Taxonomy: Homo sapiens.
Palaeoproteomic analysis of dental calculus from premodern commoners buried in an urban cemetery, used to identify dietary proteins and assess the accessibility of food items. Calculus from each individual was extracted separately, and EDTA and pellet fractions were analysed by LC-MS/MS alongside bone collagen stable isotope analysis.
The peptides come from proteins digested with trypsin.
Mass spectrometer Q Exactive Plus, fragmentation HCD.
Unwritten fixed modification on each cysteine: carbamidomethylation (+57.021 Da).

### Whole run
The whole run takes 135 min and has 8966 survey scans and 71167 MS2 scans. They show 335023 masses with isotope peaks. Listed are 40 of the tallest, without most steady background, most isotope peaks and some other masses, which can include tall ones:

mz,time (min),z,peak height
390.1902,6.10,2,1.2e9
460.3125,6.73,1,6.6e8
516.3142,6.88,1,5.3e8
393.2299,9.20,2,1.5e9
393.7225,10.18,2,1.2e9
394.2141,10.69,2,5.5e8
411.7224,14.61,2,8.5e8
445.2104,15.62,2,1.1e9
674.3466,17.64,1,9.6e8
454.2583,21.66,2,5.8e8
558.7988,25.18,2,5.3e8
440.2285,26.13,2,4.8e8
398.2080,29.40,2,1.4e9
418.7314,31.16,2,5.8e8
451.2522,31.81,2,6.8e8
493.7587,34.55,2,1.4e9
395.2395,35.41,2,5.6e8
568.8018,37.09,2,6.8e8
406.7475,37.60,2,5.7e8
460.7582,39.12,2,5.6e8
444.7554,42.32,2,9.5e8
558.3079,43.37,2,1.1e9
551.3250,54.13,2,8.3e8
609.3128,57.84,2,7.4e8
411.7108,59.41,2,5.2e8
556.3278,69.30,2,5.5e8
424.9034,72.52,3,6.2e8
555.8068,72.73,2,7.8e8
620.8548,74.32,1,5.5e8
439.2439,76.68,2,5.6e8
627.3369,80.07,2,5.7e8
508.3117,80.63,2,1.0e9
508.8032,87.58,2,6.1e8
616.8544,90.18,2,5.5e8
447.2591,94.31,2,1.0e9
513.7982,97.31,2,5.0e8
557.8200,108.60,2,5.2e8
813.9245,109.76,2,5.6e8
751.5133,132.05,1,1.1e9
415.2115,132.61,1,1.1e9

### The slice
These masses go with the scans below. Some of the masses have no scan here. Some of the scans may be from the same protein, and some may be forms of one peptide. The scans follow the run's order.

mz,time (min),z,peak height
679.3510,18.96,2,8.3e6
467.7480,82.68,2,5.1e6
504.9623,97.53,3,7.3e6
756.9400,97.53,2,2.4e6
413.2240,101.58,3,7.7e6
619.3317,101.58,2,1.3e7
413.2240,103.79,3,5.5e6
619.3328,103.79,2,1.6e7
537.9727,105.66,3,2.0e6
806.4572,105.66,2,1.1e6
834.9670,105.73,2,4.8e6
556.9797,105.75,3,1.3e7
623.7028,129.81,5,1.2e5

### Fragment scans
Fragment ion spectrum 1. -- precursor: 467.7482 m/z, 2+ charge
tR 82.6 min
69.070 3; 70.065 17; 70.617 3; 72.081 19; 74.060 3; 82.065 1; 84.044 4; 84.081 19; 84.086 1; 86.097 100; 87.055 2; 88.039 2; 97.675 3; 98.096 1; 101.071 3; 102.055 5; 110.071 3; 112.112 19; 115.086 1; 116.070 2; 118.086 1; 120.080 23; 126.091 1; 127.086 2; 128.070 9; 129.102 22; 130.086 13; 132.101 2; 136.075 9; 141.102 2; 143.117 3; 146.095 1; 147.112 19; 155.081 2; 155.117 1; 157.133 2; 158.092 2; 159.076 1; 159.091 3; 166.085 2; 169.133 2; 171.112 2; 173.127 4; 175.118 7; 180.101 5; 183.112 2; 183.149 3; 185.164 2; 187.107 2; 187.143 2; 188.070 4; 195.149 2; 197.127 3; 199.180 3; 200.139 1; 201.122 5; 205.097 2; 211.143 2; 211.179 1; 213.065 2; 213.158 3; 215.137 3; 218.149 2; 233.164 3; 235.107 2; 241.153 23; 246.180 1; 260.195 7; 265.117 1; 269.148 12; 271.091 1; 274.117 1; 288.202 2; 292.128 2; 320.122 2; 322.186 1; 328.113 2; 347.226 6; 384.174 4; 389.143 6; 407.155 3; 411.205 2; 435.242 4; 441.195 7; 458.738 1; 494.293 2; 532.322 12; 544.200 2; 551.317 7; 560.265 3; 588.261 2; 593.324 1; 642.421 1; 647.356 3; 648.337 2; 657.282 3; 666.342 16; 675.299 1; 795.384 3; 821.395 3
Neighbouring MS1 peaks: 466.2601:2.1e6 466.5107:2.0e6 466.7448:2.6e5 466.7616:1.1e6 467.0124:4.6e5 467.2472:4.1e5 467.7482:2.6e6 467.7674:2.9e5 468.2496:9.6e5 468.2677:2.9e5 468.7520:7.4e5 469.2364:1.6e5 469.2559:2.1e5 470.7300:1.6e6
Fragment annotation: y1+ +K at 147.11, y2+ +L at 260.20, y3+ +S at 347.23, y4+ +F at 494.29, y5+ +G at 551.32, y6+ +D at 666.34, y7+ +E at 795.38, b2+ +(+26)-IE at 269.15, b3+ +D at 384.17, b4+ +G at 441.20, b5+ +F at 588.26, b6+ +S at 675.30, y1-H2O+ at 129.10, y1-NH3+ at 130.09, y6-H2O+ at 648.34, b6-H2O+ at 657.28, a1+ at 112.11, a2+ at 241.15, a5+ at 560.27, precursor-H2O++ at 458.74, internal SL-CO at 173.13, internal SL-H2O at 183.11, internal SL at 201.12, internal GF at 205.10, internal FS at 235.11, internal GFS-H2O at 274.12, internal GFS at 292.13, internal DGF at 320.12, internal DGFS at 407.16, imm E-H2O at 84.04, imm K-NH3 at 84.08, imm L/I at 86.10, imm D at 88.04, imm E at 102.06, imm F at 120.08
Sequence: (+26)-IEDGFSLK
Est. probability: 90%

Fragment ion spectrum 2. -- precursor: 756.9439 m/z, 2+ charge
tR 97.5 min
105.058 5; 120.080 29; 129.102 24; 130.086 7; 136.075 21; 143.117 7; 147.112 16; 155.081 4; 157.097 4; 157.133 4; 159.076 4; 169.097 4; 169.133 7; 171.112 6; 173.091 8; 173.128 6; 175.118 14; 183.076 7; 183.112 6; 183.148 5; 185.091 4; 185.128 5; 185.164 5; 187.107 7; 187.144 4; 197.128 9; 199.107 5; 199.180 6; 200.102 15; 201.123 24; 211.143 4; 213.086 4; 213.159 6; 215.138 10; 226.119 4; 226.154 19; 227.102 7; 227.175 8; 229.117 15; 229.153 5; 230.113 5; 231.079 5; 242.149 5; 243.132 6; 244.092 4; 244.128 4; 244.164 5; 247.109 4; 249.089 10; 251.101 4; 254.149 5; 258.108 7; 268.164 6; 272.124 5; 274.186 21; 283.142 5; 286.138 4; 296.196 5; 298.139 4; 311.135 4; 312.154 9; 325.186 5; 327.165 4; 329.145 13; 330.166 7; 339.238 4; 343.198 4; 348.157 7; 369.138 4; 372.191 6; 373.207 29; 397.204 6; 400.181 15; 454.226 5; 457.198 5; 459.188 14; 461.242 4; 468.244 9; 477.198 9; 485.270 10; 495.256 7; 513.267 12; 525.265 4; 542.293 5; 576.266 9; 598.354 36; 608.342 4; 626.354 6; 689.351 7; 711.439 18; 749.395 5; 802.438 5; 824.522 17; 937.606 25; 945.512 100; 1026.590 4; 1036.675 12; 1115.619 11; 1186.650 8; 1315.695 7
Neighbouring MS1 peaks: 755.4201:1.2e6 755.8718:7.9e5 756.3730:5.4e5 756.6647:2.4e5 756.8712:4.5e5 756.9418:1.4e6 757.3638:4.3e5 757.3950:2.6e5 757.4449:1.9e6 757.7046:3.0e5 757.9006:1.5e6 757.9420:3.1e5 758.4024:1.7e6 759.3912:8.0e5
Fragment annotation: y1+ +K at 147.11, y3+ +PE at 373.21, y5+ +PK at 598.35, y6+ +L at 711.44, y7+ +I at 824.52, y8+ +L at 937.61, y9+ +V at 1036.68, b2+ +DI at 229.12, b3+ +T at 330.17, b4+ +M(ox) at 477.20, b5+ +V at 576.27, b6+ +L at 689.35, b7+ +I at 802.44, y1-H2O+ at 129.10, y1-NH3+ at 130.09, b3-H2O+ at 312.15, b4-H2O+ at 459.19, a2+ at 201.12, internal LPK at 339.24, internal TM(ox)V at 348.16, internal ITM(ox)V at 461.24
Sequence: DITM(ox)VLILPKPEK
Est. probability: 90%

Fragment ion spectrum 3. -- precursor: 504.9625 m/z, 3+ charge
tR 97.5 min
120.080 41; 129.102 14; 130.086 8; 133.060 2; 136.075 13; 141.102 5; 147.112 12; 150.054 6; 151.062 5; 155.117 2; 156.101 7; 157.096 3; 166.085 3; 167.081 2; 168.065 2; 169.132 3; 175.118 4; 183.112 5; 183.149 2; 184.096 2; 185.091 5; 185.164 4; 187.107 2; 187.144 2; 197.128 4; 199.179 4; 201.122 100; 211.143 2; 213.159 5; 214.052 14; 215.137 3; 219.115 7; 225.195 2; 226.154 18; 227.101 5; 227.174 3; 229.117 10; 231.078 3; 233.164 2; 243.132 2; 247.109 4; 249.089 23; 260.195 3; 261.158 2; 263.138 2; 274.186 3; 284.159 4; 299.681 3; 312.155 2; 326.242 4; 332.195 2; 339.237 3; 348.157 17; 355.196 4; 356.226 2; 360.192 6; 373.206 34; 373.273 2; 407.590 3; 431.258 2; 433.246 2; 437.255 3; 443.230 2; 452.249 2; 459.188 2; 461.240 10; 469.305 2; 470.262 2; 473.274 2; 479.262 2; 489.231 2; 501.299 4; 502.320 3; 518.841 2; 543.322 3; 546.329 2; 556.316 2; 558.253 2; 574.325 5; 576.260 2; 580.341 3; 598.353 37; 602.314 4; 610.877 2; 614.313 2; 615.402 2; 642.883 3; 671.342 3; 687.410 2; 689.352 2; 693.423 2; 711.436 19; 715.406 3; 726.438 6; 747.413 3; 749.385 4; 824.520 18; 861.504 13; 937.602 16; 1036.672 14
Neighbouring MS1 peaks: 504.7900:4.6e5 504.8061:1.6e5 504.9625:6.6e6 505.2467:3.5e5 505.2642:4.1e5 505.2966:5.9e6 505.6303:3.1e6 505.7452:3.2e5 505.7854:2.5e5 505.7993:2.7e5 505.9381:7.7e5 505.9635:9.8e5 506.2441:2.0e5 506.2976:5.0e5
Same neutral mass as scan 2, in a different charge state and at about the same time. Shared peaks include that scan's b6+, y1+, y3+, y5+, y6+, y7+, y8+ and y9+.
Fragment annotation: y1+ +K at 147.11, y3+ +PE at 373.21, y3++ at 187.11, y4+ +K at 501.30, y5+ +P at 598.35, y5++ at 299.68, y6+ +L at 711.44, y6++ at 356.23, y7+ +I at 824.52, y8+ +L at 937.60, y8++ at 469.31, y9+ +V at 1036.67, y9++ at 518.84, y11++ +TM(ox) at 642.88, b2+ +DI at 229.12, b6+ at 689.35, y1-H2O+ at 129.10, y1-NH3+ at 130.09, y3-H2O+ at 355.20, y5-H2O+ at 580.34, y6-H2O+ at 693.42, y11-CH4SO++ at 610.88, b3-H2O+ at 312.16, b4-H2O+ at 459.19, b5-H2O+ at 558.25, b6-H2O+ at 671.34, a2+ at 201.12, internal LP-CO at 183.15, internal VL-CO at 185.16, internal IT-CO at 187.14, internal IT-H2O at 197.13, internal LI-CO at 199.18, internal LP at 211.14, internal VL at 213.16, internal IT at 215.14, internal M(ox)V-CO at 219.12, internal PK at 226.15, internal PE at 227.10, internal LI at 227.17, internal TM(ox)-H2O at 231.08, internal M(ox)V at 247.11, internal TM(ox) at 249.09, internal VLI at 326.24, internal LPK at 339.24, internal TM(ox)V at 348.16, internal M(ox)VL at 360.19, internal PKPE at 452.25, internal ITM(ox)V at 461.24, internal M(ox)VLI at 473.27
Sequence: DITM(ox)VLILPKPEK
Est. probability: 99%

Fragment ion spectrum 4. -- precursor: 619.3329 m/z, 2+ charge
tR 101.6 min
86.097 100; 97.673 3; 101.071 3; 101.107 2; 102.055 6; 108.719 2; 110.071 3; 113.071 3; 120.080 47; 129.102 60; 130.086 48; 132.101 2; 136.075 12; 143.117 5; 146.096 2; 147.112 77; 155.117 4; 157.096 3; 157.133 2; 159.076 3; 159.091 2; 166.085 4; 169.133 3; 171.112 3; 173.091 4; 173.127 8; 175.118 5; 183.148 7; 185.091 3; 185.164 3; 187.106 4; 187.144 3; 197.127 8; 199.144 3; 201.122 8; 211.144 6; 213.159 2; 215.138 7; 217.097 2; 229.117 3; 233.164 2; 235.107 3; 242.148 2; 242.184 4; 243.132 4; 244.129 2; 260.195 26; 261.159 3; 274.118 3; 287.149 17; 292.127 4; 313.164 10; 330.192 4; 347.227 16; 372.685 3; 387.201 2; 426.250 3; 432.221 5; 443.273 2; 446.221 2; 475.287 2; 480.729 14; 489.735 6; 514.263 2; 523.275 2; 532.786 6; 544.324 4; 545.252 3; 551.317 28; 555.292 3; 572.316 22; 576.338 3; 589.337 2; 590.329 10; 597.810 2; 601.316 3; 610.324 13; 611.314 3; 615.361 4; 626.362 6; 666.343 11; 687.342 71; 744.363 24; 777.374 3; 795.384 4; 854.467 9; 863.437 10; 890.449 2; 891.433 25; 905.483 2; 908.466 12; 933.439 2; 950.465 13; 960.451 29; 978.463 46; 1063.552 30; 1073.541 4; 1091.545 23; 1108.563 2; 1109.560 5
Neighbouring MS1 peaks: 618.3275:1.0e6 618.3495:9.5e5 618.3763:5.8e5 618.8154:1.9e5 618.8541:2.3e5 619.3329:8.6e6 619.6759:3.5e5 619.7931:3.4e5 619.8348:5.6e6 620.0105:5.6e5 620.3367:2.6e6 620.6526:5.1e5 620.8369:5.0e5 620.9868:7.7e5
Relative to scan 1, this peptide measures about 303.17 Da heavier. Recurring here: scan 1's y1+, y2+, y3+, y5+, y6+ and y7+. Moved by the same mass: scan 1's b2+ to 572.32 (b4+ here), b3+ to 687.34 (b5+ here), b4+ to 744.36 (b6+ here), b5+ to 891.43 (b7+ here), b6+ to 978.46 (b8+ here).
Fragment annotation: y1+ +K at 147.11, y2+ +L at 260.20, y3+ +S at 347.23, y5+ +GF at 551.32, y6+ +D at 666.34, y7+ +E at 795.38, y8+ +I at 908.47, y9++ +R at 532.79, b2+ +(+26)-FR at 330.19, b3+ +I at 443.27, b4+ +E at 572.32, b5+ +D at 687.34, b6+ +G at 744.36, b6++ at 372.69, b7+ +F at 891.43, b7++ at 446.22, b8+ +S at 978.46, b8++ at 489.74, b9+ +L at 1091.55, y1-H2O+ at 129.10, y1-NH3+ at 130.09, y2-H2O+ at 242.18, y7-H2O+ at 777.37, y8-H2O+ at 890.45, b2-NH3+ at 313.16, b3-NH3+ at 426.25, b4-NH3+ at 555.29, b8-H2O+ at 960.45, b8-H2O++ at 480.73, b9-H2O+ at 1073.54, a1+ at 146.10, a4+ at 544.32, a7+ at 863.44, a8+ at 950.47, a9+ at 1063.55, precursor-H2O++ at 610.32, internal SL-CO at 173.13, internal SL at 201.12, internal IE-CO at 215.14, internal FS-H2O at 217.10, internal FS at 235.11, internal IE at 243.13, internal GFS-H2O at 274.12, internal GFS at 292.13, imm L/I at 86.10, imm K at 101.11, imm E at 102.06, imm F at 120.08
Sequence: (+26)-FRIEDGFSLK
Est. probability: 90%

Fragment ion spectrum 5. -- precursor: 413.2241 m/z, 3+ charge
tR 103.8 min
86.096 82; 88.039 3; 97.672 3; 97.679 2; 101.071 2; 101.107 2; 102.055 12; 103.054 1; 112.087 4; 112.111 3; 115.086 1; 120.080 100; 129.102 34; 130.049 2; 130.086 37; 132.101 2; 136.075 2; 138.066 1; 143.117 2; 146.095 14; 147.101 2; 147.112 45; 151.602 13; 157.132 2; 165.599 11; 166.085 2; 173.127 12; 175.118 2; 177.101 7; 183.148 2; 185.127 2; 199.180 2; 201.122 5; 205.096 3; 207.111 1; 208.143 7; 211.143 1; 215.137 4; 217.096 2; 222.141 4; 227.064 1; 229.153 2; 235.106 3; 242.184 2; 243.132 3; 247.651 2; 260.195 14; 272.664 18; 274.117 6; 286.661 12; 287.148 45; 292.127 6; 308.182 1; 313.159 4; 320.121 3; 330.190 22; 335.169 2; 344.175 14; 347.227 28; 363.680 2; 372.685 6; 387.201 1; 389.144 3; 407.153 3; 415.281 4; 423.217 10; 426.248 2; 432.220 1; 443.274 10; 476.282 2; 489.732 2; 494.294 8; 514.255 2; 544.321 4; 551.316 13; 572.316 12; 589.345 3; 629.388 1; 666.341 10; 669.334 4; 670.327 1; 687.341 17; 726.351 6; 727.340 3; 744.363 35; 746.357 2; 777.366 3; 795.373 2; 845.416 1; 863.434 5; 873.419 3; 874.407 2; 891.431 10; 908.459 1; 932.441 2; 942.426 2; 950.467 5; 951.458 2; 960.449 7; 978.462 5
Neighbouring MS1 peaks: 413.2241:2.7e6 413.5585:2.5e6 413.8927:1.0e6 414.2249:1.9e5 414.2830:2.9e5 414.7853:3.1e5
The same neutral mass as scan 4, at another charge, but 2 min later. Recurring here: that scan's b8+, b8++, y1+, y2+, y3+, y5+, y6+ and y8+.
Fragment annotation: y1+ +K at 147.11, y2+ +L at 260.20, y3+ +S at 347.23, y4+ +F at 494.29, y4++ at 247.65, y5+ +G at 551.32, y6+ +D at 666.34, y8+ +IE at 908.46, b2+ +(+26)-FR at 330.19, b2++ at 165.60, b3+ +I at 443.27, b3++ at 222.14, b4+ +E at 572.32, b4++ at 286.66, b5+ +D at 687.34, b5++ at 344.18, b6+ +G at 744.36, b6++ at 372.69, b7+ +F at 891.43, b8+ +S at 978.46, b8++ at 489.73, y1-H2O+ at 129.10, y1-NH3+ at 130.09, y2-H2O+ at 242.18, y4-H2O+ at 476.28, y7-H2O+ at 777.37, b3-NH3+ at 426.25, b5-H2O+ at 669.33, b5-H2O++ at 335.17, b6-H2O+ at 726.35, b6-NH3+ at 727.34, b6-H2O++ at 363.68, b7-H2O+ at 873.42, b7-NH3+ at 874.41, b8-H2O+ at 960.45, a1+ at 146.10, a3+ at 415.28, a4+ at 544.32, a7+ at 863.43, a8+ at 950.47, internal SL-CO at 173.13, internal GF-CO at 177.10, internal SL at 201.12, internal GF at 205.10, internal FS-CO at 207.11, internal IE-CO at 215.14, internal FS-H2O at 217.10, internal FS at 235.11, internal IE at 243.13, internal GFS-H2O at 274.12, internal GFS at 292.13, internal DGF at 320.12, internal DGFS at 407.15, internal RIED at 514.26, imm L/I at 86.10, imm D at 88.04, imm K at 101.11, imm E at 102.06, imm R-NH3 at 112.09, imm F at 120.08, a1+ iso1 at 147.10
Sequence: (+26)-FRIEDGFSLK
Est. probability: 90%

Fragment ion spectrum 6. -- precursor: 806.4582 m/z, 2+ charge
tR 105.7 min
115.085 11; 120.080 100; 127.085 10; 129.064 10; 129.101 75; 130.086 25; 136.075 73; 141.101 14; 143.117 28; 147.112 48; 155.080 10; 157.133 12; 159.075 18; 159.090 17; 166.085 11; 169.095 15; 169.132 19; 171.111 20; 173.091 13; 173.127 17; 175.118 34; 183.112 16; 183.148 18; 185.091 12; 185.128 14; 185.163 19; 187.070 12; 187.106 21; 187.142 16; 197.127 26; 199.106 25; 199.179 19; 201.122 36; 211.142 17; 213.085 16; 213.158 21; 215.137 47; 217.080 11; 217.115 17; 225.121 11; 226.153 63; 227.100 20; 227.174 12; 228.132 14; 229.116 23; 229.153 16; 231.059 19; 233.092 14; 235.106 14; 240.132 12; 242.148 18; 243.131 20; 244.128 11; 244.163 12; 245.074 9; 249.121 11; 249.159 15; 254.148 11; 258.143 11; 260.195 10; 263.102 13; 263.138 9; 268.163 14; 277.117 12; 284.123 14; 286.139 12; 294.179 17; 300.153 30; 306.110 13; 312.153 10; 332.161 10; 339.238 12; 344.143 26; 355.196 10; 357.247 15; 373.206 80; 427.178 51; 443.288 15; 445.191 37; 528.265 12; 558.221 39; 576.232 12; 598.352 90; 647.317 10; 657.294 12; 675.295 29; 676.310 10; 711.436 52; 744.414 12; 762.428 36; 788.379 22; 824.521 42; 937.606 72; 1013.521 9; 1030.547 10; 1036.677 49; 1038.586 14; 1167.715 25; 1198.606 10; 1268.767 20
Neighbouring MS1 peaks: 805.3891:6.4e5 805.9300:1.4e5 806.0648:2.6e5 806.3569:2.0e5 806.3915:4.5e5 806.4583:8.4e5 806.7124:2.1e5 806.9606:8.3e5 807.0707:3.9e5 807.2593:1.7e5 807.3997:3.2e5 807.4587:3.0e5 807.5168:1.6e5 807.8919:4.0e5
Compared with scan 2, the neutral mass is about 99.03 Da heavier. Shared peaks include that scan's y1+, y3+, y5+, y6+, y7+, y8+ and y9+. Moved by the same mass: that scan's b4+ to 576.23 (b5+ here), b5+ to 675.30 (b6+ here), b6+ to 788.38 (b7+ here).
Fragment annotation: y1+ +K at 147.11, y3+ +PE at 373.21, y5+ +PK at 598.35, y6+ +L at 711.44, y7+ +I at 824.52, y8+ +L at 937.61, y9+ +V at 1036.68, y10+ +M at 1167.72, y11+ +T at 1268.77, b2+ +DD at 231.06, b3+ +I at 344.14, b4+ +T at 445.19, b5+ +M at 576.23, b6+ +V at 675.30, b7+ +L at 788.38, y1-H2O+ at 129.10, y1-NH3+ at 130.09, y2-H2O+ at 258.14, y3-H2O+ at 355.20, b4-H2O+ at 427.18, b5-H2O+ at 558.22, b6-H2O+ at 657.29, internal TMV at 332.16, internal LPK at 339.24
Sequence: DDITMVLILPKPEK
Est. probability: 99%

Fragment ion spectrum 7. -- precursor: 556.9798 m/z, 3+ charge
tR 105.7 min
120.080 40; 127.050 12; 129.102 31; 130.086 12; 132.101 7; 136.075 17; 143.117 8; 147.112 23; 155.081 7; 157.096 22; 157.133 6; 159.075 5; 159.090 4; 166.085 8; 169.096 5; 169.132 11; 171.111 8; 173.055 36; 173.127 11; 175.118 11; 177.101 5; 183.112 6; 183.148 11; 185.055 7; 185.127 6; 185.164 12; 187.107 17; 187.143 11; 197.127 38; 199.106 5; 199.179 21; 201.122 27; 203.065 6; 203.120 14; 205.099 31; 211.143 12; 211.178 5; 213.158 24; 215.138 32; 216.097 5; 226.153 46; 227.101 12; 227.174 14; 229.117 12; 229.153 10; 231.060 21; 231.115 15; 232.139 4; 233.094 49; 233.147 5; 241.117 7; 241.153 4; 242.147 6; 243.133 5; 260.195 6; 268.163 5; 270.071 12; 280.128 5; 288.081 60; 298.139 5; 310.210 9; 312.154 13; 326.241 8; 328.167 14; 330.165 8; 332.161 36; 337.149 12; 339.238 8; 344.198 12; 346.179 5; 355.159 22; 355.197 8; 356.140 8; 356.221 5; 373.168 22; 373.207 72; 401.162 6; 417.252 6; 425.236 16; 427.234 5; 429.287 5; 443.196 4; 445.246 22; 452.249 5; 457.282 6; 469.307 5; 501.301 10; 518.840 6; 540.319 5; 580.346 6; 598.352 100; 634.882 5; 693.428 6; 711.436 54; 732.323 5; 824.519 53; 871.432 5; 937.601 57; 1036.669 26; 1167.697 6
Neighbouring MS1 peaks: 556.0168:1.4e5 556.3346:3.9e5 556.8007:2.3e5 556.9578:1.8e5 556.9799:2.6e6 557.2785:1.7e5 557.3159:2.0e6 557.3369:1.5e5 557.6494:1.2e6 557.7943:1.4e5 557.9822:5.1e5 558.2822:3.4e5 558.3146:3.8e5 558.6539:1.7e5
Compared with scan 6, the neutral mass is about 57.02 Da heavier. Recurring here: that scan's y1+, y3+, y5+, y6+, y7+, y8+ and y9+. Moved by the same mass: that scan's b2+ to 288.08 (b3+ here), b3+ to 401.16 (b4+ here), b6+ to 732.32 (b7+ here).
Fragment annotation: y1+ +K at 147.11, y3+ +PE at 373.21, y3++ at 187.11, y4+ +K at 501.30, y5+ +P at 598.35, y6+ +L at 711.44, y6++ at 356.22, y7+ +I at 824.52, y8+ +L at 937.60, y8++ at 469.31, y9+ +V at 1036.67, y9++ at 518.84, y11++ +TM at 634.88, b2+ +GD at 173.06, b3+ +D at 288.08, b4+ +I at 401.16, b7+ +TMV at 732.32, y1-H2O+ at 129.10, y1-NH3+ at 130.09, y3-H2O+ at 355.20, y4-H2O++ at 242.15, y5-H2O+ at 580.35, y6-H2O+ at 693.43, b3-H2O+ at 270.07, a4+ at 373.17, internal DIT-H2O at 312.15, internal VLI at 326.24, internal ITM-H2O at 328.17, internal DIT at 330.17, internal TMV at 332.16, internal LPK at 339.24, internal MVL at 344.20, internal ITM at 346.18, internal ITMV at 445.25, internal PKPE at 452.25, internal MVLI at 457.28
Sequence: GDDITMVLILPKPEK
Est. probability: 99%

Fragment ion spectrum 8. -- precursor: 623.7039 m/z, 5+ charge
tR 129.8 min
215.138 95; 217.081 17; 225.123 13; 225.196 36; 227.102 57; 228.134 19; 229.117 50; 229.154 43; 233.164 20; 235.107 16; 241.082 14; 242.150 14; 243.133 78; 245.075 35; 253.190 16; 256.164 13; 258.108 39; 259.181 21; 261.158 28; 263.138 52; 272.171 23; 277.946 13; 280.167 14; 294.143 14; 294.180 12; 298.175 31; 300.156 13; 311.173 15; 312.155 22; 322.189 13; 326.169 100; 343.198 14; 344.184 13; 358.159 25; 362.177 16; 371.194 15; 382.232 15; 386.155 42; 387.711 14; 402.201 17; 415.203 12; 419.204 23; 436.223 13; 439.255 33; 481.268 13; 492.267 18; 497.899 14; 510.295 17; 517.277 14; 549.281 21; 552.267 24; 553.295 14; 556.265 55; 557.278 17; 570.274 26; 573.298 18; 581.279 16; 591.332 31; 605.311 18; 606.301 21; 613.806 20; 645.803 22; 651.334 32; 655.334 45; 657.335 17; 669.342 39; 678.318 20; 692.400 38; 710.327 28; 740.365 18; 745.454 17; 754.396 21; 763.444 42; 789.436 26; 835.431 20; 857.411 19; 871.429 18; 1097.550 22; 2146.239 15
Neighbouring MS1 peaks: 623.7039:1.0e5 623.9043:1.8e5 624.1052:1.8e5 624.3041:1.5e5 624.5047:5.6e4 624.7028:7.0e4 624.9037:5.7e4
Fragment annotation: y2+ +PR at 272.17, y3+ +M(ox) at 419.20, y4+ +H at 556.27, y5+ +V at 655.33, y6+ +V at 754.40, y9++ +MM(diox)L at 581.28, y10++ +E at 645.80, y11++ +E at 710.33, b2+ +EL at 243.13, b3+ +T at 344.18, b5+ +PE at 570.27, b6+ +V at 669.34, y4-CH4SO+ at 492.27, y5-CH4SO+ at 591.33, y9-CH4SO+ at 1097.55, y9-CH4SO++ at 549.28, y10-CH4SO++ at 613.81, y11-CH4SO++ at 678.32, b2-H2O+ at 225.12, b3-H2O+ at 326.17, b5-H2O+ at 552.27, b6-H2O+ at 651.33, a2+ at 215.14, internal LDE at 358.16, internal LQE at 371.19, internal PEVL at 439.26
Sequence: ELTPEVLQEWLDELEEMM(diox)LVVHM(ox)PR
Est. probability: 50%
Competing matches: ELTPEVLQEWLDELEEM(diox)MLVVHM(ox)PR, 40%
Same sequence; the site is what is uncertain.

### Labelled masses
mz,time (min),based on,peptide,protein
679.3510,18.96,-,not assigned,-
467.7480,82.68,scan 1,(+26)-IEDGFSLK,SERPINC1
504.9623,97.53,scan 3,DITM(ox)VLILPKPEK,SERPINC1
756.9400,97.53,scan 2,DITM(ox)VLILPKPEK,SERPINC1
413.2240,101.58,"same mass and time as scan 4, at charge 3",(+26)-FRIEDGFSLK,SERPINC1
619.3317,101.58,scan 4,(+26)-FRIEDGFSLK,SERPINC1
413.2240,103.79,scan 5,(+26)-FRIEDGFSLK,SERPINC1
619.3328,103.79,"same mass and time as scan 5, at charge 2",(+26)-FRIEDGFSLK,SERPINC1
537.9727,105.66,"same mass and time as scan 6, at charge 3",DDITMVLILPKPEK,SERPINC1
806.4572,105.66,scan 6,DDITMVLILPKPEK,SERPINC1
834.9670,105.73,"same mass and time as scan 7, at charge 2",GDDITMVLILPKPEK,SERPINC1
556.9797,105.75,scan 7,GDDITMVLILPKPEK,SERPINC1
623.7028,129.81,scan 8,ELTPEVLQEWLDELEEMM(diox)LVVHM(ox)PR (site uncertain),SERPINC1

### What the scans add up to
- Scans 1, 2, 3, 4, 5, 6, 7 and 8: 6 peptides of Antithrombin-III (SERPINC1, P01008). These scans cover residues 308-322 and 330-364 of its 464 residues.